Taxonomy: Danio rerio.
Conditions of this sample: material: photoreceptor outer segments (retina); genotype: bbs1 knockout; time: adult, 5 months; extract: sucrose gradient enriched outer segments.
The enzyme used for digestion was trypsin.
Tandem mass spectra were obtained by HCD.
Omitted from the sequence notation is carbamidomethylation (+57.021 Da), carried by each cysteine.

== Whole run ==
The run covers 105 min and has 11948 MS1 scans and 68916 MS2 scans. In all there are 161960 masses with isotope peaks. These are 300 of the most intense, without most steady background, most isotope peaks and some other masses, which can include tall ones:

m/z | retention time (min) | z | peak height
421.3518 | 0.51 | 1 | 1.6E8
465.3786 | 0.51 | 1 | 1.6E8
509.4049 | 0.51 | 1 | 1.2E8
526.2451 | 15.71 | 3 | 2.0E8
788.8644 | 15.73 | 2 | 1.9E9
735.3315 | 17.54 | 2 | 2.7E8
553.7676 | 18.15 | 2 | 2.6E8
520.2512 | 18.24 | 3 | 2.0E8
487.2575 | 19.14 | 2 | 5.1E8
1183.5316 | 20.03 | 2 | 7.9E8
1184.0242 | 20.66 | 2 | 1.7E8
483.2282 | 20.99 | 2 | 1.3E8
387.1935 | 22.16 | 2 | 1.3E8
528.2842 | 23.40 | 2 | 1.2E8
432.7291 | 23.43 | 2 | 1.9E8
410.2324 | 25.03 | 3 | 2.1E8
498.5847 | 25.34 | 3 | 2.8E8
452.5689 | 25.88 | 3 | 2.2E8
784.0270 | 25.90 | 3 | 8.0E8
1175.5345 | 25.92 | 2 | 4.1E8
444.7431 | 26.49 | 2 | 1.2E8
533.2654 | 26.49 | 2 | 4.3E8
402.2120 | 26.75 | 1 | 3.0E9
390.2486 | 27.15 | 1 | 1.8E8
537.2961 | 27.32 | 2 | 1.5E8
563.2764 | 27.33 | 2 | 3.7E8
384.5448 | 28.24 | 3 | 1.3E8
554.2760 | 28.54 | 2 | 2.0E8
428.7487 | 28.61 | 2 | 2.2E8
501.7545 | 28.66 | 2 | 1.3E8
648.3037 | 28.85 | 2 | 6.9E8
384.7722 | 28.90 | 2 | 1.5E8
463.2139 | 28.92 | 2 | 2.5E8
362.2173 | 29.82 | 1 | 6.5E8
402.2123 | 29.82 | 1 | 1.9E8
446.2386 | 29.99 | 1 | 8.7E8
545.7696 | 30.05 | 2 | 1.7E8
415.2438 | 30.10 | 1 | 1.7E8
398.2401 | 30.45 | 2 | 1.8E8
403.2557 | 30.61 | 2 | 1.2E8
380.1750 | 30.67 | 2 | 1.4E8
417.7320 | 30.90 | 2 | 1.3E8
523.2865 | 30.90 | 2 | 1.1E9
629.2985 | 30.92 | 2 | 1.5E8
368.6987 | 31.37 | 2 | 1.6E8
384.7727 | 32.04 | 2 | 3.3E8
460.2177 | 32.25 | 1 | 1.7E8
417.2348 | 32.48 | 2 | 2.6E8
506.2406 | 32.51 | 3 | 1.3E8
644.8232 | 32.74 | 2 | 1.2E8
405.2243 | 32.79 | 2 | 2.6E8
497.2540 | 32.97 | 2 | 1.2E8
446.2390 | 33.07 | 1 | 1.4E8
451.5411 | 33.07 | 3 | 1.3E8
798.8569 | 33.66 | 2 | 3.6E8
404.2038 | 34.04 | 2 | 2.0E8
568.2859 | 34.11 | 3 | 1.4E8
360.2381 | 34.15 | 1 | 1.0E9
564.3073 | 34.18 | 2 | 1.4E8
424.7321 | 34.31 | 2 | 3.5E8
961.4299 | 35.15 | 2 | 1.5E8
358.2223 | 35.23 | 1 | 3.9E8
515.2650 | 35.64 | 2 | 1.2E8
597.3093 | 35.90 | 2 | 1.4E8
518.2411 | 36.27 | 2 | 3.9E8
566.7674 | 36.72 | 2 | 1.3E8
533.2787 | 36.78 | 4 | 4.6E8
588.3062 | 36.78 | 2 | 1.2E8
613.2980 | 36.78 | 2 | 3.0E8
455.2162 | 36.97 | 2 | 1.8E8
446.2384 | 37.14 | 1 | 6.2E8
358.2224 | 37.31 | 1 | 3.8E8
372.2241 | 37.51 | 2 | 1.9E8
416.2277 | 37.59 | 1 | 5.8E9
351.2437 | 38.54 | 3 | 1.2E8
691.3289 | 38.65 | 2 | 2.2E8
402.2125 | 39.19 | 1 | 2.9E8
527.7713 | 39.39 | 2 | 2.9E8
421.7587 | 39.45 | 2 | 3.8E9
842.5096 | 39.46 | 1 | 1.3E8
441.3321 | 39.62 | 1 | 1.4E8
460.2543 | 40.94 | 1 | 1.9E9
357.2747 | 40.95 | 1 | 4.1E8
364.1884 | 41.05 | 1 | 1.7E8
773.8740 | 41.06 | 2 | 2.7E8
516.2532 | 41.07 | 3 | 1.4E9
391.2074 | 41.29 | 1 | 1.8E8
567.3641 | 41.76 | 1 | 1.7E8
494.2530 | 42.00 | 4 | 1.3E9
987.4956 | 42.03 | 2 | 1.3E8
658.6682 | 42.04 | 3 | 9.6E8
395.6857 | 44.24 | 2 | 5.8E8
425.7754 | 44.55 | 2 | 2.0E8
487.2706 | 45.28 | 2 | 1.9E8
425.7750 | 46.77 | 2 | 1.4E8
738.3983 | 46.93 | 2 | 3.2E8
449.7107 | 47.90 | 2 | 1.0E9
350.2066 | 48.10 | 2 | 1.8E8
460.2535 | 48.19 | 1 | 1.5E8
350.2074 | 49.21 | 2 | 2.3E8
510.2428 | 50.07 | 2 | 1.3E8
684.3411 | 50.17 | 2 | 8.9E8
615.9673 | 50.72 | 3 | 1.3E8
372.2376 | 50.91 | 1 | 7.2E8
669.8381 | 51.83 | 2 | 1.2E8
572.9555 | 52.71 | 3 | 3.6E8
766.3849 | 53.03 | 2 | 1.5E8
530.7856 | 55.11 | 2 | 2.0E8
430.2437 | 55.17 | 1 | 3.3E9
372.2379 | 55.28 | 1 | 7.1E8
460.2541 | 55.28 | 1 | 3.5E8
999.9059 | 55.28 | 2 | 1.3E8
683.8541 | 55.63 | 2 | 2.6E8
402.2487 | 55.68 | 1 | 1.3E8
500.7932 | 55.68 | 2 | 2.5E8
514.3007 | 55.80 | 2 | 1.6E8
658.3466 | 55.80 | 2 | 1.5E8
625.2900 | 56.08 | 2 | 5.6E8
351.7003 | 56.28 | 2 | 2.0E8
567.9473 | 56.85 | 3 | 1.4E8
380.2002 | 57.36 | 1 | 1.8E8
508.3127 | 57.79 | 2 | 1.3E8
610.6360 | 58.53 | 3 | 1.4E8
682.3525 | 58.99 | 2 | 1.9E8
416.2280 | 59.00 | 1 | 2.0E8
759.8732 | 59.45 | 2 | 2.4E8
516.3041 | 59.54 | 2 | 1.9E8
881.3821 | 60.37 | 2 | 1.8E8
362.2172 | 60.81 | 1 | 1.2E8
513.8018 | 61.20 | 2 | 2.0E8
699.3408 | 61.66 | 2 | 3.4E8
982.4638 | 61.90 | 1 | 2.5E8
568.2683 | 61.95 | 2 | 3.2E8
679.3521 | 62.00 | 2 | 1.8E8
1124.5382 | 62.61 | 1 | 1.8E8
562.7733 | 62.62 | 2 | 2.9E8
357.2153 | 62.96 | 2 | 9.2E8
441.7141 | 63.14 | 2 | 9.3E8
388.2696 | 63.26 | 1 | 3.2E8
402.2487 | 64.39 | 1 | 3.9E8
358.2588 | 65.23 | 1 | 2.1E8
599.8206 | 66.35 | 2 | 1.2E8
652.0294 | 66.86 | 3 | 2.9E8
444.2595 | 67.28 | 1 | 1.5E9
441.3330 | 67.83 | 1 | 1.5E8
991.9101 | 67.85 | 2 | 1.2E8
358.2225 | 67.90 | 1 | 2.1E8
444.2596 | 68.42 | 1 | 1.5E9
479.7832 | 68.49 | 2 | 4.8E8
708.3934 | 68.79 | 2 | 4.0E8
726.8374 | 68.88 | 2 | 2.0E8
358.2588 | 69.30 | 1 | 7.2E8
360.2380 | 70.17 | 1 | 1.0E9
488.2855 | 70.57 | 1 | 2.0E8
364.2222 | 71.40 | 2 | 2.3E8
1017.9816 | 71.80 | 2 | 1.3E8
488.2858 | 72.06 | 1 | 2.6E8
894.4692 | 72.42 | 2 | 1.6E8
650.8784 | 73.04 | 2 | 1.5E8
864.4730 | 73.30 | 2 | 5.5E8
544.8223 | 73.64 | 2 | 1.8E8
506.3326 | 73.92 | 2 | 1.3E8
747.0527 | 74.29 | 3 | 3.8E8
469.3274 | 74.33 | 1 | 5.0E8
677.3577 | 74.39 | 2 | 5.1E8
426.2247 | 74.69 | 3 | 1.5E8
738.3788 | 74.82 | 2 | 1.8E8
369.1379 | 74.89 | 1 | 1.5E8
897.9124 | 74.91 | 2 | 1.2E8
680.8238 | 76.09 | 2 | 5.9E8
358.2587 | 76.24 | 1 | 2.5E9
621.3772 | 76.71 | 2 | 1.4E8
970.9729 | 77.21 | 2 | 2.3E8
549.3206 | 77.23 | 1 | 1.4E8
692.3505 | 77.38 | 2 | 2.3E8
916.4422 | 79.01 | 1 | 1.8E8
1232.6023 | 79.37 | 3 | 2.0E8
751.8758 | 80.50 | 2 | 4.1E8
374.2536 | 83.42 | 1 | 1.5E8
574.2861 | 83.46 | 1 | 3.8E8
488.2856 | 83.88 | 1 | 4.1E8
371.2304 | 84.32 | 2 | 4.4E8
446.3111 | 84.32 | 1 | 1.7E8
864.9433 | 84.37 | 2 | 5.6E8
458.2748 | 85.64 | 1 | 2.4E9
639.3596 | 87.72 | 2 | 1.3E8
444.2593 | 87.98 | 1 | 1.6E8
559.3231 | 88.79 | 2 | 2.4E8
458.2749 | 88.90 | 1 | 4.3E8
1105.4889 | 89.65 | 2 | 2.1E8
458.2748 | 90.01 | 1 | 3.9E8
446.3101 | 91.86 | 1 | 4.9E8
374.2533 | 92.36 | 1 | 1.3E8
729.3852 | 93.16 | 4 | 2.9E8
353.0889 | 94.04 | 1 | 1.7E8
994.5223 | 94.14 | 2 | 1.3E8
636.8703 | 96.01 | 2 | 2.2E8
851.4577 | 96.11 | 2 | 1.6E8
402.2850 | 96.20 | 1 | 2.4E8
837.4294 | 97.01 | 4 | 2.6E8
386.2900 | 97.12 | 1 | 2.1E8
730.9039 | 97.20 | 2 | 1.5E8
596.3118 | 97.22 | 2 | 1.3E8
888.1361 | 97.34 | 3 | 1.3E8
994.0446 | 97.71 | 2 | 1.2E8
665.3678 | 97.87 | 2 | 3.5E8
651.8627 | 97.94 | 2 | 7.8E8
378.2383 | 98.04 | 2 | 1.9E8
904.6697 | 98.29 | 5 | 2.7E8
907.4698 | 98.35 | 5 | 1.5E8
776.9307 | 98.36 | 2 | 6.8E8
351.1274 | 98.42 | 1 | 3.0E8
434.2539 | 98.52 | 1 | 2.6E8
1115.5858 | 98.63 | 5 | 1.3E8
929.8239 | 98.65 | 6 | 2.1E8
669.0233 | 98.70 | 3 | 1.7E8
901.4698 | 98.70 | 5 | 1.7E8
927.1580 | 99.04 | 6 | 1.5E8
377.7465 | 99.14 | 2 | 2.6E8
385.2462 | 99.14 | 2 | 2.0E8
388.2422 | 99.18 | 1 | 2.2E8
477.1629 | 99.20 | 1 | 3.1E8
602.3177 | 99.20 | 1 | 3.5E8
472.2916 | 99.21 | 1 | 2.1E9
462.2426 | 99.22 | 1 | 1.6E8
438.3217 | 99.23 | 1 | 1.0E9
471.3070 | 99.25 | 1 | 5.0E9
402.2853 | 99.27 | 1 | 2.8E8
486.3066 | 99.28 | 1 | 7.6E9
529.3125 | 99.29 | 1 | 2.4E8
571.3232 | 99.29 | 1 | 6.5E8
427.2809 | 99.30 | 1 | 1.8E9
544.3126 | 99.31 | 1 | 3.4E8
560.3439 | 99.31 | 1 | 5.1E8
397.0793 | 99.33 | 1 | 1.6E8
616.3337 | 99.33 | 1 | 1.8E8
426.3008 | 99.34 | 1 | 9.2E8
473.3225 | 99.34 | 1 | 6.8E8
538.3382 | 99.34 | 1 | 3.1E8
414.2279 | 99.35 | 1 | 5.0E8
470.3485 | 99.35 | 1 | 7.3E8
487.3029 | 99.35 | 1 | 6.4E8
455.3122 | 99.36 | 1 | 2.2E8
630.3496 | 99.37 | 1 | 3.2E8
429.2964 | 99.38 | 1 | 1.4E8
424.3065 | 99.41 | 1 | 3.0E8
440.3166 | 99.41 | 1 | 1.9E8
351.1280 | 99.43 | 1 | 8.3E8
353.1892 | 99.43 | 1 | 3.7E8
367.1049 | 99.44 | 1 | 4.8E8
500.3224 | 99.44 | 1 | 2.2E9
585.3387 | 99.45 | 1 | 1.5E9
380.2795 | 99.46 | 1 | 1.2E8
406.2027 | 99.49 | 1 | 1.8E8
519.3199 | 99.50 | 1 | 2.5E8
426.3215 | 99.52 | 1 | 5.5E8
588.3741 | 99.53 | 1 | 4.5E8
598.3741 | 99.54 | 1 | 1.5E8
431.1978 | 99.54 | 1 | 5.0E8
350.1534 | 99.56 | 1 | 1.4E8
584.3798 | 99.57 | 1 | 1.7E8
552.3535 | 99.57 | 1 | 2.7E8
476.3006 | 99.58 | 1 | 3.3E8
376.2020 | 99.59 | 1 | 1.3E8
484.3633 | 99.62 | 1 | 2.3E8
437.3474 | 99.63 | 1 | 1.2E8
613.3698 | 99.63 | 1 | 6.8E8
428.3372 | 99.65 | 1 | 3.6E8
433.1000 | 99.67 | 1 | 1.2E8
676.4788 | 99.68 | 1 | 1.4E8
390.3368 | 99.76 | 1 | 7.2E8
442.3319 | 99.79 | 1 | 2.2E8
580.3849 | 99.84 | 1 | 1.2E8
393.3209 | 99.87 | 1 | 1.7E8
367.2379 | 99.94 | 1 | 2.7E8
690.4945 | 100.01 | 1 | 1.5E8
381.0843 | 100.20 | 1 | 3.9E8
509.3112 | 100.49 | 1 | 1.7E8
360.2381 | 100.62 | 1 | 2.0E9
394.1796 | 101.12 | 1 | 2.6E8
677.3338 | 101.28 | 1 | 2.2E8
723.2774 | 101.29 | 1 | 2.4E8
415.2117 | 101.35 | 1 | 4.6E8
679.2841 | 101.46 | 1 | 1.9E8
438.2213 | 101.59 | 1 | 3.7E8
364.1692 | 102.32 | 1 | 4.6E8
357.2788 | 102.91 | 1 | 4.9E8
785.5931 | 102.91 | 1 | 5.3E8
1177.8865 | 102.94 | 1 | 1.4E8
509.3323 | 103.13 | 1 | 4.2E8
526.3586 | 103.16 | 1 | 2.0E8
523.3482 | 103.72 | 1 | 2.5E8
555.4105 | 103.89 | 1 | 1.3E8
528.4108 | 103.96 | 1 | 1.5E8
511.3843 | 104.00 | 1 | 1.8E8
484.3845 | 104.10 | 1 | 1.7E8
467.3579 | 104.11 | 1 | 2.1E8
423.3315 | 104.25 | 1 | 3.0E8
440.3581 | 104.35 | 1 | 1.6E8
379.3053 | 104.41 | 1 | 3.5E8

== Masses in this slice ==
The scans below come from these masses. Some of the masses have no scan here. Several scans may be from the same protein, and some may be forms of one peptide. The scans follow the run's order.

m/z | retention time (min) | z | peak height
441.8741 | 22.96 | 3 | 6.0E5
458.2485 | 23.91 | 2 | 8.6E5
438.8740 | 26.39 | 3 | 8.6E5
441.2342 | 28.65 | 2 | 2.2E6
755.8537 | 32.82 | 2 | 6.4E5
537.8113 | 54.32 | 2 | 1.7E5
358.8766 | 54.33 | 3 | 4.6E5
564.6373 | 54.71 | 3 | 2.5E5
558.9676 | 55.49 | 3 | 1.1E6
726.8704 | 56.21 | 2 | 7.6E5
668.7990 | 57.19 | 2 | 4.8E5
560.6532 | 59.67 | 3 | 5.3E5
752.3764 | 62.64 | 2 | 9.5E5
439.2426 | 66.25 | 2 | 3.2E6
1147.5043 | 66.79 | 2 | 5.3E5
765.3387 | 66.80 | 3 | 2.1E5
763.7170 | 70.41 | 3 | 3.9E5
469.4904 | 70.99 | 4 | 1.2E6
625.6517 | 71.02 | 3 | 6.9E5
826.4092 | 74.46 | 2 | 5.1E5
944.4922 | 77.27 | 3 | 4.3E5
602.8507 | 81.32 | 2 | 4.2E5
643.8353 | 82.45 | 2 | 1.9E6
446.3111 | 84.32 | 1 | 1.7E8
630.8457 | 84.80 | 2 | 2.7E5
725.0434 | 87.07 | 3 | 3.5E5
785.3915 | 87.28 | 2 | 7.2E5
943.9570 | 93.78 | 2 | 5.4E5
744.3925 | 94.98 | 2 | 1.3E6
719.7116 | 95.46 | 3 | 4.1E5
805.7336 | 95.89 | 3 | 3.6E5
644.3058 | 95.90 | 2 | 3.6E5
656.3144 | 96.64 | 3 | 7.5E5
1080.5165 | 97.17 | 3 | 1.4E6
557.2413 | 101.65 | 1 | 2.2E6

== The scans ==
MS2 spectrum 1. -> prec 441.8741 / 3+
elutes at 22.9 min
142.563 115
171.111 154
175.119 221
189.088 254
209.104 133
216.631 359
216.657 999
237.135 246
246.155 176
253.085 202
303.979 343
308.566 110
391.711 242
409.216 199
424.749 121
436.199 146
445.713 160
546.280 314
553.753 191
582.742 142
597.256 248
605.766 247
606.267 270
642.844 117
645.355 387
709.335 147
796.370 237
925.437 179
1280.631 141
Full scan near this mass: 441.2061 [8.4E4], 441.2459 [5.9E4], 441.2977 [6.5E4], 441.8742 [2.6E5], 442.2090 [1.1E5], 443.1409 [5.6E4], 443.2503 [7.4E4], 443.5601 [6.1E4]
What each peak is: y1 at 175.12; y2 at 246.16; y3 at 409.22; y4 at 546.28; y5 at 709.34; y6 at 796.37; y10 2+ at 605.77; b2 at 171.11; b6-H2O at 597.26; precursor-NH3 3+ at 436.20; y10 2+ iso1 at 606.27
What it could be:
1. IGNNESYHYAR 0.99
From: 1,4-alpha-glucan branching enzyme (gbe1b, A0AB32T5K7)

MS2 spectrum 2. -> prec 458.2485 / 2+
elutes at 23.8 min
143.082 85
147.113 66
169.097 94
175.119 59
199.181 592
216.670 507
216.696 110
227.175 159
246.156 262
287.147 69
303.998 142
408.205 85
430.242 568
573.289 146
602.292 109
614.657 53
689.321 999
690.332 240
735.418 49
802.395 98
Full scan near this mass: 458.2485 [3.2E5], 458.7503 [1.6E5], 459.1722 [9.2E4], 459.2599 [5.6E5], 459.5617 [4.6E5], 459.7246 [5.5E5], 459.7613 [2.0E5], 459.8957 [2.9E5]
What each peak is: y1 at 175.12; y4 at 430.24; y6 at 602.29; y7 at 689.32; b2 at 227.18; a2 at 199.18
What it could be:
1. IISGDPTGR 0.99
From: Cadherin-2 (cdh2, Q90275)

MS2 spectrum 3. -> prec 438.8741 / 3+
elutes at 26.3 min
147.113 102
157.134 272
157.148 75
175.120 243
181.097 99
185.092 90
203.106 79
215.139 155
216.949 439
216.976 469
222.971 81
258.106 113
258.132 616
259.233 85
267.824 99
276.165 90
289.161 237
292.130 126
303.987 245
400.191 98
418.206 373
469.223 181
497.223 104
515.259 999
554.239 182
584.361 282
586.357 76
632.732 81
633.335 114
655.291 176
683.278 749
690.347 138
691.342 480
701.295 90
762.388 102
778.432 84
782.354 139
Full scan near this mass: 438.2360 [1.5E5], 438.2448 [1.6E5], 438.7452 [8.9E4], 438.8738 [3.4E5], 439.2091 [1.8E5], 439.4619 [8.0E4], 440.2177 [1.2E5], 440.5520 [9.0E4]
What each peak is: y1 at 175.12; y2 at 289.16; y3 at 418.21; y4 at 515.26; y4 2+ at 258.13; y8 2+ at 469.22; b6 at 701.30; y3-H2O at 400.19; b4-H2O at 497.22; b5-H2O at 554.24; b6-H2O at 683.28; b7-H2O at 782.35; a2 at 203.11
What it could be:
1. ETFHGEVPENR 0.99
From: Cadherin-2 (cdh2, Q90275)

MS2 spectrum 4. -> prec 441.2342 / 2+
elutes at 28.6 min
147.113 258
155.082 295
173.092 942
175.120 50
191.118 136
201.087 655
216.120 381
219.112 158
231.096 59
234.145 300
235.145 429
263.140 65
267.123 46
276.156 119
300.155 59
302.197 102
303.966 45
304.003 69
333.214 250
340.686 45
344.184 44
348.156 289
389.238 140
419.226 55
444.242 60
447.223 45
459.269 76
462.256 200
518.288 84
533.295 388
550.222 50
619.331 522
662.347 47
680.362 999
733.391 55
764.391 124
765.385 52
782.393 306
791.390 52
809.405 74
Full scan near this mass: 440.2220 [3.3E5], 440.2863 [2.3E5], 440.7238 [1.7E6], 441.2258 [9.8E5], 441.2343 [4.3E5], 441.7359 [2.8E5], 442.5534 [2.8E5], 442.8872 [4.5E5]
What each peak is: y1 at 147.11; y2 at 276.16; y3 at 389.24; y4 at 518.29; y5 at 619.33; y6 at 782.39; b2 at 263.14; y6-H2O at 764.39; a2 at 235.15; internal TEL at 344.18
What it could be:
1. VYTELEK 0.99
From: Uncharacterized protein isoform X1 (zgc:110319, A0AC58H2B1)

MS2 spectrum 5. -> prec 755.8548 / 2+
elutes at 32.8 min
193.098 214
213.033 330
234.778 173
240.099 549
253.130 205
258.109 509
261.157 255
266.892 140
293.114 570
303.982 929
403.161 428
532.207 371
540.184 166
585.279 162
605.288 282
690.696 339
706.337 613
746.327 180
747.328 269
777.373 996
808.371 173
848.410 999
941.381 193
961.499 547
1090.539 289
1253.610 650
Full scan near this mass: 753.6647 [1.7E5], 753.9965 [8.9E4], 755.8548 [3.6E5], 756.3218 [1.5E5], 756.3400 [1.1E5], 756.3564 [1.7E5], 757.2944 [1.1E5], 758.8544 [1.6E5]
What each peak is: y3 at 261.16; y6 at 605.29; y7 at 706.34; y8 at 777.37; y9 at 848.41; y10 at 961.50; y11 at 1090.54; y12 at 1253.61; b2 at 258.11; b2-H2O at 240.10; b3-H2O at 403.16; b4-H2O at 532.21; internal YE at 293.11
What it could be:
1. EQYELAATSEQGGK 0.99
From: Sodium/potassium-transporting ATPase subunit alpha (atp1a1a.1, Q9DGL6)

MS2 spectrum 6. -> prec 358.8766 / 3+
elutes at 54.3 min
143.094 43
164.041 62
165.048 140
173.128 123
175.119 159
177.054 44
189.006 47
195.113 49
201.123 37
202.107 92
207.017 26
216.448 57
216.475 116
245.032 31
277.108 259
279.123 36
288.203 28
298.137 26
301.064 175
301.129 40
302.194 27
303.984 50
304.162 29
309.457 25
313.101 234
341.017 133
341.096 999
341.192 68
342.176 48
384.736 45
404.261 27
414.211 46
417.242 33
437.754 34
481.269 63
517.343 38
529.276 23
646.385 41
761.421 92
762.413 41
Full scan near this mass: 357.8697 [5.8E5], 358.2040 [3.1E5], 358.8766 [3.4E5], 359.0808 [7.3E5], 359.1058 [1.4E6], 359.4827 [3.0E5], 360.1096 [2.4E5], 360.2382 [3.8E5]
What each peak is: y3 at 404.26; y4 at 517.34; y5 at 646.39; y6 at 761.42; y7 2+ at 437.75; y8 2+ at 481.27; b2 at 201.12; a2 at 173.13
What it could be:
1. LSLDELTRK 0.90
From: Sodium/potassium-transporting ATPase subunit alpha (atp1a1a.1, Q9DGL6)

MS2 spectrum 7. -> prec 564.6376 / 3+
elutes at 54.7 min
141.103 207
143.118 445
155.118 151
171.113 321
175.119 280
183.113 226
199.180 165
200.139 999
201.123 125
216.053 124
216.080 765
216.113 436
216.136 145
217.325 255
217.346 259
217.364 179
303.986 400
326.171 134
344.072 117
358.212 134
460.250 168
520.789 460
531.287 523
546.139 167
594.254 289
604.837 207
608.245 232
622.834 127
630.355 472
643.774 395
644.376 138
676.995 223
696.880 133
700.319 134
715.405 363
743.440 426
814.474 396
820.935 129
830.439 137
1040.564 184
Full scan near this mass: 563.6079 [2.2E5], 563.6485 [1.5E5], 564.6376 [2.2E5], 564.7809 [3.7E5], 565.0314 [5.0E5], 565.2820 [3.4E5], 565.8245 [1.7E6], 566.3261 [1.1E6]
What each peak is: y1 at 175.12; y6 at 715.41; y6 2+ at 358.21; y7 at 830.44; y9 2+ at 520.79; y11 2+ at 604.84; y13 2+ at 696.88; b2 at 171.11; y3-NH3 2+ at 200.14; a2 at 143.12; internal PLD at 326.17
What it could be:
1. GIEPSPAPLDPSDIKR 0.90
From: Ubiquitin recognition factor in ER-associated degradation protein 1 (ufd1l, Q6DRD5)

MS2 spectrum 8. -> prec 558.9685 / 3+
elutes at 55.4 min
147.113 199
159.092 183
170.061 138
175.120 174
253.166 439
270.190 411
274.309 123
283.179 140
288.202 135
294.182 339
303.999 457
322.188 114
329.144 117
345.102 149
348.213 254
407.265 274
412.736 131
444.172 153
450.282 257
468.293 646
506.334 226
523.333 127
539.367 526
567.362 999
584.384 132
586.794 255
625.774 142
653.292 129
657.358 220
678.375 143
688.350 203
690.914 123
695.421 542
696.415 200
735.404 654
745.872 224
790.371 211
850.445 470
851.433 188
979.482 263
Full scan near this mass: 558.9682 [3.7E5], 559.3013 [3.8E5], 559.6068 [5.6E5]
What each peak is: y1 at 147.11; y2 at 294.18; y3 at 407.27; y4 at 506.33; y7 at 735.40; y9 at 979.48; b2 at 270.19; b4 at 468.29; b5 at 567.36; b6 at 695.42; b6 2+ at 348.21; b7 2+ at 412.74; b2-NH3 at 253.17; b3-H2O 2+ at 175.12; b4-H2O at 450.28; a5 at 539.37; internal GGDV at 329.14; internal DGGD at 345.10
What it could be:
1. IRPTVQEDGGDVIFK selected as M+1 0.99
From: Uncharacterized protein isoform X1 (zgc:110319, A0AC58H2B1)

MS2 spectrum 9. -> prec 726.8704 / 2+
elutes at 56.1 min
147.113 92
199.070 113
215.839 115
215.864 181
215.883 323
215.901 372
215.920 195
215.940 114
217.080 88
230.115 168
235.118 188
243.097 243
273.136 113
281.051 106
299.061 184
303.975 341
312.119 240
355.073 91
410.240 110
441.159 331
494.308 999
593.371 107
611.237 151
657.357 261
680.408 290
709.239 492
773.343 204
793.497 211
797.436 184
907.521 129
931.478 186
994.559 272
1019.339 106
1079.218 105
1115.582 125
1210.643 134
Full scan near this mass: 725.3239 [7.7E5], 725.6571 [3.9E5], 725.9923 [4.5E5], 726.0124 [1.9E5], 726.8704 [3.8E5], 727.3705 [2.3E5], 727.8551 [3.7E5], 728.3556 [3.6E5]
What each peak is: y1 at 147.11; y4 at 494.31; y5 at 593.37; y6 at 680.41; y7 at 793.50; y8 at 907.52; y9 at 994.56; y11 at 1210.64; b2 at 243.10; b7 at 773.34; b3-H2O at 312.12; b4-H2O at 441.16; internal ES-H2O at 199.07; internal ES at 217.08; internal PH at 235.12
What it could be:
1. [Acetyl]-AESESNISVPHLK 0.99
From: 1,4-alpha-glucan branching enzyme (gbe1b, A0AB32T5K7)

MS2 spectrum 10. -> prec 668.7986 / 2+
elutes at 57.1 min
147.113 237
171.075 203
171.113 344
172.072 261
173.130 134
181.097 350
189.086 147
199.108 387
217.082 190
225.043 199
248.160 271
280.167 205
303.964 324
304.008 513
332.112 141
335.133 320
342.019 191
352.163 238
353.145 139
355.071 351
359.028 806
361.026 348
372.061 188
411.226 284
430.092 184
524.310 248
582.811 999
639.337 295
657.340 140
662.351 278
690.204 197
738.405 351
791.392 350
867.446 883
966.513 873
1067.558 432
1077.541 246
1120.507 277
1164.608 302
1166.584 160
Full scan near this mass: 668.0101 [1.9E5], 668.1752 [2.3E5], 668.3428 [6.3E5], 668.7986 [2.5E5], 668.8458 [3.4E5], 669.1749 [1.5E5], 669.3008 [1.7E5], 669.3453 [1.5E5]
What each peak is: y1 at 147.11; y5 at 662.35; y6 at 791.39; y9 at 1120.51; b2 at 217.08; b3 at 332.11; a2 at 189.09
What it could be:
1. TDDDVEWTDIK 0.80
From: Uncharacterized protein isoform X1 (zgc:110319, A0AC58H2B1), if the peptide is right
Another precursor seems to contribute: GNPTVEVDLYTK, charge 2, m/z 668.34; its peaks: b2 at 172.07; y2 at 248.16; y3 at 411.23; y4 at 524.31; y5 at 639.34; y6 at 738.41; y7 at 867.45; y8 at 966.51; y9 at 1067.56; y10 at 1164.61

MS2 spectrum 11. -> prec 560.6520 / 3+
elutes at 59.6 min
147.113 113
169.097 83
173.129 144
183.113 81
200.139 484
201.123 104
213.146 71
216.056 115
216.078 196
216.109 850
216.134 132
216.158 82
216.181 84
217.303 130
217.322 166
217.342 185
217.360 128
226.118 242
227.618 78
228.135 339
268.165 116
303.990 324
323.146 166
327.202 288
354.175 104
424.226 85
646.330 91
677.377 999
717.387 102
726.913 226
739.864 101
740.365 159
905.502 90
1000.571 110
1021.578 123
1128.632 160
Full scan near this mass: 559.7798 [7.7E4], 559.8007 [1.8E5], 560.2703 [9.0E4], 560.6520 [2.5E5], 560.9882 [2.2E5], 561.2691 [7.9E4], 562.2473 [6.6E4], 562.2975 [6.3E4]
What each peak is: y1 at 147.11; y6 at 717.39; y9 at 1000.57; y10 at 1128.63; y12 2+ at 677.38; y13 2+ at 726.91; b2 at 228.14; b3 at 327.20; a2 at 200.14; internal PQQ at 354.18
What it could be:
1. NLVPQQALVIRDGEK 0.90
From: Sodium/potassium-transporting ATPase subunit alpha (atp1a1a.1, Q9DGL6)

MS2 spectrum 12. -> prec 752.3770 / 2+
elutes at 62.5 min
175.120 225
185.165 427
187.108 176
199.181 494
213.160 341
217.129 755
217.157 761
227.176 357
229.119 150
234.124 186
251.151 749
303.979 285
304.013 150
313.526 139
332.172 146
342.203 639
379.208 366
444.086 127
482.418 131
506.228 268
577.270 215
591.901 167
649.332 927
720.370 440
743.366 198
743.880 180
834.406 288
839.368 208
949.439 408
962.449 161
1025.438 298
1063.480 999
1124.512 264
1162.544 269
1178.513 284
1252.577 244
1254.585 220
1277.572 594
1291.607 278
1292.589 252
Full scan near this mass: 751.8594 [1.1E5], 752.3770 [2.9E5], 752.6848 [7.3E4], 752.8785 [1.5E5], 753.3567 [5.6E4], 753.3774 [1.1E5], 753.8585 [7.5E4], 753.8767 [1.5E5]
What each peak is: y1 at 175.12; y5 at 649.33; y6 at 720.37; y7 at 834.41; y8 at 949.44; y9 at 1063.48; y10 at 1162.54; y11 at 1277.57; b2 at 227.18; b3 at 342.20; a2 at 199.18; precursor-H2O 2+ at 743.37; internal LD at 229.12
What it could be:
1. LLDVNDNAPEFTR 0.99
From: Cadherin-2 (cdh2, Q90275)

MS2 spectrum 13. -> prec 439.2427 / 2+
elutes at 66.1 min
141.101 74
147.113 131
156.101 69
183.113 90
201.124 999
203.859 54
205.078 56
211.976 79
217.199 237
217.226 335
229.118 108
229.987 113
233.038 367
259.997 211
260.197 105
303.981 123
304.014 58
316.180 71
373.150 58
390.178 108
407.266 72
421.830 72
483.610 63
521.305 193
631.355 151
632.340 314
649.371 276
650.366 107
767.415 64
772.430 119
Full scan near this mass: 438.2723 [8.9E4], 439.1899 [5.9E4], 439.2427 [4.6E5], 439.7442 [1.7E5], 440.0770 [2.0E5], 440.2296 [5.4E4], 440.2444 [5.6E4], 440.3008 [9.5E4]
What each peak is: no assignments
What it could be: unidentified

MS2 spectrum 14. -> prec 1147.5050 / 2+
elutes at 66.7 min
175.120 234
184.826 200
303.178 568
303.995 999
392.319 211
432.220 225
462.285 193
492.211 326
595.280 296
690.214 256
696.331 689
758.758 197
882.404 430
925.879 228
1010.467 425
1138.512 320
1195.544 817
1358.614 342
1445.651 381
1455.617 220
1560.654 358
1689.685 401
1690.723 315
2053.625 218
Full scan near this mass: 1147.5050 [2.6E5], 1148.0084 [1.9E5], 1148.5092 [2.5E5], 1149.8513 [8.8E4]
What each peak is: y1 at 175.12; y2 at 303.18; y3 at 432.22; y4 at 595.28; y5 at 696.33; y6 at 882.40; y7 at 1010.47; y8 at 1138.51; y9 at 1195.54; y10 at 1358.61; y11 at 1445.65; y12 at 1560.65; y13 at 1689.69; b4 at 492.21
What it could be:
1. YVNDLEDSYGQQWTYEQR 0.99
From: Sodium/potassium-transporting ATPase subunit alpha (atp1a1a.1, Q9DGL6)

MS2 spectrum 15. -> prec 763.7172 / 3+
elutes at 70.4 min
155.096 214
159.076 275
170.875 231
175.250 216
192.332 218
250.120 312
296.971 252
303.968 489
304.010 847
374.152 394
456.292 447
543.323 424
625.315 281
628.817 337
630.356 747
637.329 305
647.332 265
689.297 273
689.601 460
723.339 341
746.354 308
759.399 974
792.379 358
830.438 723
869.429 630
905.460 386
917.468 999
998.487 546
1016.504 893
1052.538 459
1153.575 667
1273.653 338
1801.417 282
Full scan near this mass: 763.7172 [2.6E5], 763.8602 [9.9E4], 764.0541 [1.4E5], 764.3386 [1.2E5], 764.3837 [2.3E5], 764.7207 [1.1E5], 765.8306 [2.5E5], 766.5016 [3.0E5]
What each peak is: y4 at 456.29; y5 at 543.32; y6 at 630.36; y7 at 759.40; y8 at 830.44; y9 at 917.47; y13 2+ at 637.33; b9 at 869.43; b10 at 1016.50; y13-NH3 2+ at 628.82; b10-H2O at 998.49; internal GT at 159.08
What it could be:
1. PVLGTGTQDFPTSASAESSPLAR 0.90
From: Uncharacterized protein isoform X1 (zgc:110319, A0AC58H2B1)

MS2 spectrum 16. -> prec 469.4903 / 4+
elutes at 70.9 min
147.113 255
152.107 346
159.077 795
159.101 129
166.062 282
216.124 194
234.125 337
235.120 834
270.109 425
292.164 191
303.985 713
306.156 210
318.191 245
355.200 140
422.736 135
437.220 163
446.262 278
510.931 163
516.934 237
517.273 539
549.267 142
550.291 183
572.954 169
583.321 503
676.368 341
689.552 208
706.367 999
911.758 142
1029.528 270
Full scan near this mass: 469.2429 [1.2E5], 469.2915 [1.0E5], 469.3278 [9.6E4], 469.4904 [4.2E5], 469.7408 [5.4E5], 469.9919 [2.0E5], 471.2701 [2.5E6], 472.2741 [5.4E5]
What each peak is: y1 at 147.11; y4 at 446.26; y5 at 583.32; y5 2+ at 292.16; y13 2+ at 706.37; y14 3+ at 516.93; b2 at 159.08; internal PGD at 270.11; internal APH at 306.16
What it could be:
1. SAAPHPGDIGEFIHEGLK 0.90
From: Cadherin-2 (cdh2, Q90275)

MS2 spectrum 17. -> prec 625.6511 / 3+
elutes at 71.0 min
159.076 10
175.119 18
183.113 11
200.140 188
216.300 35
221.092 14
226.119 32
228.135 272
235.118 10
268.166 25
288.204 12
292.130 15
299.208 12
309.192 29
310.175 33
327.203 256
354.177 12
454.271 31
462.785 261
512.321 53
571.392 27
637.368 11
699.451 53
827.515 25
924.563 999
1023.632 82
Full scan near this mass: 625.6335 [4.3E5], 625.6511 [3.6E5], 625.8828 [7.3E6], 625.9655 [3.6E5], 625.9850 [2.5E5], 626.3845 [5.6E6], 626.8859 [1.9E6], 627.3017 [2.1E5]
What each peak is: b2 at 159.08; y3-H2O at 299.21
What it could be:
1. SAAPHPGDIGEFIHEGLK 0.60
From: Cadherin-2 (cdh2, Q90275), if the peptide is right

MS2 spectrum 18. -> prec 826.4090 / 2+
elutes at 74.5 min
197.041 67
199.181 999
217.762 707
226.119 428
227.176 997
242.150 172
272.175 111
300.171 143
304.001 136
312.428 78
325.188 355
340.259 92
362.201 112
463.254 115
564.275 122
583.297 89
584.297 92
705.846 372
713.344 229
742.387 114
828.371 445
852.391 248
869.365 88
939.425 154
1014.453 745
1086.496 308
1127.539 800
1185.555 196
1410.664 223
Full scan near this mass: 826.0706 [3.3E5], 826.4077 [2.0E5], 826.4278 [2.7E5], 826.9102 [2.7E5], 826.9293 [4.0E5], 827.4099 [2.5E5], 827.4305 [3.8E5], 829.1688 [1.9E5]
What each peak is: y4 at 583.30; y7 at 852.39; y8 at 939.43; y9 at 1086.50; y10 at 1185.56; y12 at 1410.66; y12 2+ at 705.85; b2 at 242.15; internal PQV at 325.19
What it could be:
1. LQPQVFSPGDYICK 0.90
From: Cyclic nucleotide-gated channel cone photoreceptor subunit alpha isoform X1 (cnga3a, A0A8M2BDH8)

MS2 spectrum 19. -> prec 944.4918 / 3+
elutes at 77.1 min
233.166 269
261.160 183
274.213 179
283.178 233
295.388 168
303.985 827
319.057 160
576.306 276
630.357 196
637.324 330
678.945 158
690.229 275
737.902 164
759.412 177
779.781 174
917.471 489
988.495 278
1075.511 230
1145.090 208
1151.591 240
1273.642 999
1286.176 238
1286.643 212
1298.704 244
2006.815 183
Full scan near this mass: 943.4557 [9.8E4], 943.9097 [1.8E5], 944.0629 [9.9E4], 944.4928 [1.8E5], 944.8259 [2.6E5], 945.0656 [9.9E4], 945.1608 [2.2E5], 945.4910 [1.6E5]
Against scan 15, the neutral mass is about 542.32 Da heavier. Shared peaks include that scan's y6, y7, y9 and y13 2+.
What each peak is: y6 at 630.36; y7 at 759.41; y9 at 917.47; y10 at 988.50; y13 at 1273.64; y13 2+ at 637.32; y26 2+ at 1286.18; b2 at 261.16; b23 2+ at 1145.09; a2 at 233.17; internal PGK at 283.18
What it could be:
1. FLPGKPVLGTGTQDFPTSASAESSPLAR 0.90
From: Uncharacterized protein isoform X1 (zgc:110319, A0AC58H2B1)

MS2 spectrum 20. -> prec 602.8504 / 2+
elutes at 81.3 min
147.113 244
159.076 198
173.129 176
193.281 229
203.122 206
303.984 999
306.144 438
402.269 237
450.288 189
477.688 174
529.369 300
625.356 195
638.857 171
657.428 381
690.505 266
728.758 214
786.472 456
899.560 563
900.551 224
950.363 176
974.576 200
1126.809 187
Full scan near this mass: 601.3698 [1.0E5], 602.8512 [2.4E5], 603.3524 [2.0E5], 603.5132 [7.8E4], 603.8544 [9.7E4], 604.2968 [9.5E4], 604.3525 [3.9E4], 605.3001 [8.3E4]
What each peak is: y1 at 147.11; y5 at 529.37; y6 at 657.43; y7 at 786.47; y8 at 899.56; b2 at 159.08; b3 at 306.14
What it could be:
1. TGFLEQGLLVK 0.99
From: Cyclic nucleotide-gated channel cone photoreceptor subunit alpha isoform X1 (cnga3a, A0A8M2BDH8)

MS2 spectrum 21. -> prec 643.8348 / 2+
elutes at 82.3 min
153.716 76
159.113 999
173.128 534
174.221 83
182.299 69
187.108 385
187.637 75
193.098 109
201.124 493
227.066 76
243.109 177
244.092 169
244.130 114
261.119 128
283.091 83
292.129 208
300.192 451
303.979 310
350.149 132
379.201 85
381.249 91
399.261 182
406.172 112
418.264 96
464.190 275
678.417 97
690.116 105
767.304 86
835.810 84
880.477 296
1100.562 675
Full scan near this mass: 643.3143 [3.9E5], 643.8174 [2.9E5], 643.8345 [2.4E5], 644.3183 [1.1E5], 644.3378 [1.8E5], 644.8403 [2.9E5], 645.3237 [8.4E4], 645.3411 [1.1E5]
What each peak is: y4 at 418.26; y6 at 678.42; y8 at 880.48; y10 at 1100.56; b2 at 187.11; b3 at 244.13; a2 at 159.11
What it could be:
1. SVGYSDLFALSK 0.90
From: Cyclic nucleotide-gated channel cone photoreceptor subunit alpha isoform X1 (cnga3a, A0A8M2BDH8)

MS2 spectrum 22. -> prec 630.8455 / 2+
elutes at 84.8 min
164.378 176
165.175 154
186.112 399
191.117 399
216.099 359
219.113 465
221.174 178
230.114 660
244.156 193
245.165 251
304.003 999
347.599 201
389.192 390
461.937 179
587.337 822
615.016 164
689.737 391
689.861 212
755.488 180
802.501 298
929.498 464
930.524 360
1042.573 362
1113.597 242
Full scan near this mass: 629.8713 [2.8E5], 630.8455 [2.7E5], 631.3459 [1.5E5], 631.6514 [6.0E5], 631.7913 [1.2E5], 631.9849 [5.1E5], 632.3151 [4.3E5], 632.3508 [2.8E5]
What each peak is: y5 at 587.34; y8 at 929.50; y9 at 1042.57; y10 at 1113.60; b2 at 219.11; a2 at 191.12
What it could be:
1. FALDNLPELTK 0.90
From: Leucine-rich repeat neuronal protein 1 isoform X1 (lrrn1, A0AC58JRX9)

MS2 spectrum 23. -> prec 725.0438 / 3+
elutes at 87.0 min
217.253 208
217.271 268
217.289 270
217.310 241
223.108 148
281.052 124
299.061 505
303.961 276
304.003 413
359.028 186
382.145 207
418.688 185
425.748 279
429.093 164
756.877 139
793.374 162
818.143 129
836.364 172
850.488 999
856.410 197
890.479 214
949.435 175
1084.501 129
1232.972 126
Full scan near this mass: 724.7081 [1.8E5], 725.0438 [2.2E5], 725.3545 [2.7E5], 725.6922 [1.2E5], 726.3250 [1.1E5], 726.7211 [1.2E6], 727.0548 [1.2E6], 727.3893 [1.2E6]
What each peak is: y8 at 850.49; y8 2+ at 425.75; b3 at 382.15
What it could be:
1. SFM[Oxidation]LTVVADNEVPLASGIHR selected as M+1 0.60
From: Cadherin-2 (cdh2, Q90275), if the peptide is right

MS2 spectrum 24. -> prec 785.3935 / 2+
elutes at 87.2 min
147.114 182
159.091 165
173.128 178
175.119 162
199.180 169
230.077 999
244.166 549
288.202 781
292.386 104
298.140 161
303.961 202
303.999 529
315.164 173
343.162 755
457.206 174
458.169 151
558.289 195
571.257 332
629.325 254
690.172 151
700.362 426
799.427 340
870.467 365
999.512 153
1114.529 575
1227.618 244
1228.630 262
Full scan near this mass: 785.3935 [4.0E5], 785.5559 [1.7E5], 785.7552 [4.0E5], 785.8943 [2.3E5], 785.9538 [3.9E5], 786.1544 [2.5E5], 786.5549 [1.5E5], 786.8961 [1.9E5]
What each peak is: y1 at 147.11; y2 at 244.17; y6 at 558.29; y7 at 629.33; y8 at 700.36; y9 at 799.43; y10 at 870.47; y11 at 999.51; y12 at 1114.53; y13 at 1227.62; b2 at 230.08; b3 at 343.16; a3 at 315.16; y13 iso1 at 1228.63
What it could be:
1. DNLLDEAVAAAGADPK 0.99
From: Cyclic nucleotide-gated channel cone photoreceptor subunit alpha isoform X1 (cnga3a, A0A8M2BDH8)

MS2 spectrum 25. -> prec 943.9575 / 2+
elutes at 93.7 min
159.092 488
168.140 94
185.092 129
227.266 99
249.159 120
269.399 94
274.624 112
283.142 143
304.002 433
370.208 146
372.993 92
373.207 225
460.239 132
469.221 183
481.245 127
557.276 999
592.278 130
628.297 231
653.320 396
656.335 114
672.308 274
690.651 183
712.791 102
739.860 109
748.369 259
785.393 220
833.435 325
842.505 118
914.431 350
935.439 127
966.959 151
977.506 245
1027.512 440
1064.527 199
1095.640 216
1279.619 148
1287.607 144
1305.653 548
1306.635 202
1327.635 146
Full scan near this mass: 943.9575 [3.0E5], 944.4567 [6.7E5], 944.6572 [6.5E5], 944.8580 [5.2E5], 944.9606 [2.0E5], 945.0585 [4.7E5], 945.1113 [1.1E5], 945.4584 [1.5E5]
What each peak is: y5 at 557.28; y6 at 672.31; y7 at 785.39; y8 at 914.43; y9 at 1027.51; y11 at 1327.64; y13 2+ at 748.37; y13-NH3 2+ at 739.86; a2 at 249.16; precursor-NH3 2+ at 935.44; internal PAN at 283.14; internal PANW at 469.22; immonium W at 159.09
What it could be:
1. LYDPANWLEIDPNNGR 0.90
From: Cadherin-2 (cdh2, Q90275)

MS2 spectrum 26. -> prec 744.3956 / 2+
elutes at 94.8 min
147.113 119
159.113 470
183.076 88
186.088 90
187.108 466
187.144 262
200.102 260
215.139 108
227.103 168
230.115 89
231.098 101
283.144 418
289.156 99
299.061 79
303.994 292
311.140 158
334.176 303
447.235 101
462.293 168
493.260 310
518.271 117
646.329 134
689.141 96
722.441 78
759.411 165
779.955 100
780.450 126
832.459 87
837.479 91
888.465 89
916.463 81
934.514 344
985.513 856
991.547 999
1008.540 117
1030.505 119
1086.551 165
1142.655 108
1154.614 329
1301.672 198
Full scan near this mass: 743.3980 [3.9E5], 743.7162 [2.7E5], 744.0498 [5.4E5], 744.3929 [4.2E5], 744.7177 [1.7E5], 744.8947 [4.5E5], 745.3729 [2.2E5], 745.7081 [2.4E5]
What each peak is: y1 at 147.11; y4 at 462.29; y6 at 722.44; y7 at 837.48; y8 at 934.51; y9 at 991.55; y10 at 1154.61; y11 at 1301.67; b2 at 187.11; b3 at 334.18; a2 at 159.11; internal IT-CO at 187.14; internal IT at 215.14; internal FY-CO at 283.14; internal FY at 311.14
What it could be:
1. SVFYGPDFITLTK 0.99
From: Uncharacterized protein isoform X1 (zgc:110319, A0AC58H2B1)

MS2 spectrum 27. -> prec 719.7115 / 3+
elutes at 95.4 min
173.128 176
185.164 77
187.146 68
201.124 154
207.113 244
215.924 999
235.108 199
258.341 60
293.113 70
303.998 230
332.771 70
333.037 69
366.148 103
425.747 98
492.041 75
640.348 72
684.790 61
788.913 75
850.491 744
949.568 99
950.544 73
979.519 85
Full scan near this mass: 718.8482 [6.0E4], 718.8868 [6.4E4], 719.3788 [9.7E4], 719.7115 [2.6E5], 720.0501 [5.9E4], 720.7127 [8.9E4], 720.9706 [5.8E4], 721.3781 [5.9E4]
What each peak is: y6 at 640.35; y8 at 850.49; y8 2+ at 425.75; y9 at 949.57; y15 2+ at 788.91; b2 at 235.11; b3 at 366.15; a2 at 207.11; internal TV-CO at 173.13; internal TV at 201.12
What it could be:
1. SFMLTVVADNEVPLASGIHR selected as M+1 0.90
From: Cadherin-2 (cdh2, Q90275)

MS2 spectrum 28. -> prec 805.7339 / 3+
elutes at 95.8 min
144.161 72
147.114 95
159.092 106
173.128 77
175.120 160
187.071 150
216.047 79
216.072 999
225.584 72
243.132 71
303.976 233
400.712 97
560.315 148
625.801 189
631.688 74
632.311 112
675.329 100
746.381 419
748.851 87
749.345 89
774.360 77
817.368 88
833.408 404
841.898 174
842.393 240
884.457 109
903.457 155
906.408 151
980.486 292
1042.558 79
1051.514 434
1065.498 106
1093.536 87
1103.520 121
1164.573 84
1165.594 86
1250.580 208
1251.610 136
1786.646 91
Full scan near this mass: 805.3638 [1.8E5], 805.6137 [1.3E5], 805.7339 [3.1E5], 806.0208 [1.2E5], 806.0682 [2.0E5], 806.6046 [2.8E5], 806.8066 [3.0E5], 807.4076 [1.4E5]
What each peak is: y1 at 175.12; y5 at 560.32; y7 at 746.38; y8 at 833.41; y9 at 980.49; y10 at 1051.51; b10 at 1103.52; b11 at 1250.58; b11 2+ at 625.80
What it could be:
1. KTDLDETVSNFIAFSGEGQSLR selected as M+1 0.90
From: Ubiquitin recognition factor in ER-associated degradation protein 1 (ufd1l, Q6DRD5)

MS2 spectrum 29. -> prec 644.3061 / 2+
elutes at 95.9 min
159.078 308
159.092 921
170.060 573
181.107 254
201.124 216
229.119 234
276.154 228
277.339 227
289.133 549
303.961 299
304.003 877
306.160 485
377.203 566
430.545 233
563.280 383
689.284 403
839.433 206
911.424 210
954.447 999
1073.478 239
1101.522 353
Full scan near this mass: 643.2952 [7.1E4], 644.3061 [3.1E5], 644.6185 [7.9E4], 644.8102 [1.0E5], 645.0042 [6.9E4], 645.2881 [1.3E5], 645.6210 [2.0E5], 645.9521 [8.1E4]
What each peak is: y2 at 276.15; y3 at 377.20; y4 at 563.28; y6 at 839.43; y7 at 954.45; y8 at 1101.52; a2 at 306.16; immonium W at 159.09
What it could be:
1. WFDYLWTEK 0.99
From: Cyclic nucleotide-gated channel cone photoreceptor subunit alpha isoform X1 (cnga3a, A0A8M2BDH8)

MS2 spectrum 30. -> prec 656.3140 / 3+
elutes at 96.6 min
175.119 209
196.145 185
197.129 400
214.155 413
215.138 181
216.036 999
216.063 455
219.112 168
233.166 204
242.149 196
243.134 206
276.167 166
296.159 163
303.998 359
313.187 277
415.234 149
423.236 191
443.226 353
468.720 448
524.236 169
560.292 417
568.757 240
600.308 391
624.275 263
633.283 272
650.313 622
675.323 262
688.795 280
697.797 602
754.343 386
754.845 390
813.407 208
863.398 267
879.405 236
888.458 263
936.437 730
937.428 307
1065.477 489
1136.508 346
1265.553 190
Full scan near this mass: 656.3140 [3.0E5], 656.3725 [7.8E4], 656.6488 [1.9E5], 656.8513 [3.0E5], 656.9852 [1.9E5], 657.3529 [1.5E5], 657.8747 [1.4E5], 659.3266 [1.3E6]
What each peak is: y1 at 175.12; y2 at 276.17; y3 at 423.24; y4 at 560.29; y5 at 675.32; y7 at 879.41; y8 at 936.44; y8 2+ at 468.72; y9 at 1065.48; y10 at 1136.51; y10 2+ at 568.76; y11 at 1265.55; y11 2+ at 633.28; y12 2+ at 697.80; y13 2+ at 754.34; y15 2+ at 863.40; b2 at 242.15; b3 at 313.19; y9-H2O 2+ at 524.24; y11-H2O 2+ at 624.28; y12-H2O 2+ at 688.80; b3-NH3 at 296.16; b4-NH3 at 443.23; b7-H2O at 813.41; a2 at 214.16; precursor-H2O 3+ at 650.31; internal LE-CO at 215.14; internal AF at 219.11; internal LE at 243.13; y13 2+ iso1 at 754.85
What it could be:
1. QLAFLEEAEGGFDHFTR 0.99
From: 1,4-alpha-glucan branching enzyme (gbe1b, A0AB32T5K7)

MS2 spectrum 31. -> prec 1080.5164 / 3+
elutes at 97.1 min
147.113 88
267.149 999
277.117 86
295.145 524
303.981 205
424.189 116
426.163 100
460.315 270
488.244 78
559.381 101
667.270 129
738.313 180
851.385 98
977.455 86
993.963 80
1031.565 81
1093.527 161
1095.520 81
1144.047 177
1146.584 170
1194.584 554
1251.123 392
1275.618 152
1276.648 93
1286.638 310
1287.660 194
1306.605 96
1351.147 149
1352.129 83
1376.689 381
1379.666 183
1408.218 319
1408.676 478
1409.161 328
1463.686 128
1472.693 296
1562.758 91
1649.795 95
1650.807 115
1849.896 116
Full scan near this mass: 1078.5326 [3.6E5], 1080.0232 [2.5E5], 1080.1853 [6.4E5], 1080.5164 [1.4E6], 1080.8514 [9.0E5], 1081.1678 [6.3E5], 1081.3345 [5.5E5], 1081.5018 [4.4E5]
What each peak is: y1 at 147.11; y4 at 460.32; y5 at 559.38; y9 at 1031.57; y10 at 1146.58; y11 at 1275.62; y12 at 1376.69; y14 at 1562.76; y15 at 1649.80; y17 at 1849.90; y18 2+ at 993.96; y21 2+ at 1093.53; y22 2+ at 1144.05; y23 2+ at 1194.58; y24 2+ at 1251.12; y25 2+ at 1286.64; y26 2+ at 1351.15; y27 2+ at 1379.67; y29 2+ at 1472.69; b2 at 295.15; b3 at 424.19; b6 at 667.27; b7 at 738.31; b8 at 851.39; y29-H2O 2+ at 1463.69; a2 at 267.15; internal FE at 277.12; y15 iso1 at 1650.81
What it could be:
1. FFEGGEAITTGAAHAESSVTEDDDEIVSLIK selected as M+1 0.99
From: Uncharacterized protein isoform X1 (zgc:110319, A0AC58H2B1)

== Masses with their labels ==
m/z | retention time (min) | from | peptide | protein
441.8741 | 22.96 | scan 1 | IGNNESYHYAR | gbe1b
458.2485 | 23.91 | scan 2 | IISGDPTGR | cdh2
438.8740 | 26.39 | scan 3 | ETFHGEVPENR | cdh2
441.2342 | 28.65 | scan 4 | VYTELEK | Uncharacterized protein isoform X1 (A0AC58H2B1)
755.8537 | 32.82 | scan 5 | EQYELAATSEQGGK | atp1a1a.1
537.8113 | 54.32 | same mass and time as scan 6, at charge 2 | LSLDELTRK | atp1a1a.1
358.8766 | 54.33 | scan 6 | LSLDELTRK | atp1a1a.1
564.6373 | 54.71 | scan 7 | GIEPSPAPLDPSDIKR | ufd1l
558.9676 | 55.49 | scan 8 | IRPTVQEDGGDVIFK selected as M+1 | Uncharacterized protein isoform X1 (A0AC58H2B1)
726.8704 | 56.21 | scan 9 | [Acetyl]-AESESNISVPHLK | gbe1b
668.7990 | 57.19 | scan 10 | TDDDVEWTDIK (uncertain) | Uncharacterized protein isoform X1 (A0AC58H2B1), if the peptide is right
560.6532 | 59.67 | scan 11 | NLVPQQALVIRDGEK | atp1a1a.1
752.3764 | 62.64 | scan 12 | LLDVNDNAPEFTR | cdh2
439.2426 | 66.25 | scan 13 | unknown | -
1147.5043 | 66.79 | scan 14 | YVNDLEDSYGQQWTYEQR | atp1a1a.1
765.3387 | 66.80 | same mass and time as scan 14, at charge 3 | YVNDLEDSYGQQWTYEQR | atp1a1a.1
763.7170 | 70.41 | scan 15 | PVLGTGTQDFPTSASAESSPLAR | Uncharacterized protein isoform X1 (A0AC58H2B1)
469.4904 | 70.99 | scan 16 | SAAPHPGDIGEFIHEGLK | cdh2
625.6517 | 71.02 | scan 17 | SAAPHPGDIGEFIHEGLK (uncertain) | cdh2, if the peptide is right
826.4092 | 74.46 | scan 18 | LQPQVFSPGDYICK | cnga3a
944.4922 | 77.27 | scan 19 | FLPGKPVLGTGTQDFPTSASAESSPLAR | Uncharacterized protein isoform X1 (A0AC58H2B1)
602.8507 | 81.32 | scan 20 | TGFLEQGLLVK | cnga3a
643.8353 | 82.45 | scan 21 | SVGYSDLFALSK | cnga3a
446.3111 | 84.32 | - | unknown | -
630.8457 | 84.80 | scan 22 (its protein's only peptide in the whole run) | FALDNLPELTK | lrrn1 (rests on one peptide)
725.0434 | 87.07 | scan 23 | SFM[Oxidation]LTVVADNEVPLASGIHR selected as M+1 (uncertain) | cdh2, if the peptide is right
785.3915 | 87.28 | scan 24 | DNLLDEAVAAAGADPK | cnga3a
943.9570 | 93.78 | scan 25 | LYDPANWLEIDPNNGR | cdh2
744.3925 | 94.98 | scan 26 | SVFYGPDFITLTK | Uncharacterized protein isoform X1 (A0AC58H2B1)
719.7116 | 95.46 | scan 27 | SFMLTVVADNEVPLASGIHR selected as M+1 | cdh2
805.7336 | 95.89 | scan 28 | KTDLDETVSNFIAFSGEGQSLR selected as M+1 | ufd1l
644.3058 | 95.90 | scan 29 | WFDYLWTEK | cnga3a
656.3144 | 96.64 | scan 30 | QLAFLEEAEGGFDHFTR | gbe1b
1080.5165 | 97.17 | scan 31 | FFEGGEAITTGAAHAESSVTEDDDEIVSLIK selected as M+1 | Uncharacterized protein isoform X1 (A0AC58H2B1)
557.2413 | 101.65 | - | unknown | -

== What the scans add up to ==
- Scans 1, 9 and 30: 3 peptides of 1,4-alpha-glucan branching enzyme (gbe1b, A0AB32T5K7). These scans cover residues 2-14, 40-56 and 539-549 of its 689 residues.
- Scans 2, 3, 12, 16, 25 and 27: 6 peptides of Cadherin-2 (cdh2, Q90275). These scans cover residues 359-382, 409-417, 444-463, 524-539 and 811-828 of its 893 residues. Scans 17 and 23 may belong here too.
- Scans 4, 8, 15, 19, 26 and 31: 6 peptides of Uncharacterized protein isoform X1 (zgc:110319, A0AC58H2B1). These scans cover residues 67-94, 104-116, 137-167, 174-188 and 245-251 of its 256 residues. Scan 10 may belong here too.
- Scans 5, 6, 11 and 14: 4 peptides of Sodium/potassium-transporting ATPase subunit alpha (atp1a1a.1, Q9DGL6). These scans cover residues 8-21, 49-57, 166-180 and 899-916 of its 1028 residues.
- Scans 7 and 28: 2 peptides of Ubiquitin recognition factor in ER-associated degradation protein 1 (ufd1l, Q6DRD5). These scans cover residues 242-257 and 281-302 of its 308 residues.
- Scans 18, 20, 21, 24 and 29: 5 peptides of Cyclic nucleotide-gated channel cone photoreceptor subunit alpha isoform X1 (cnga3a, A0A8M2BDH8). These scans cover residues 297-307, 513-521, 571-584, 643-654 and 682-697 of its 765 residues.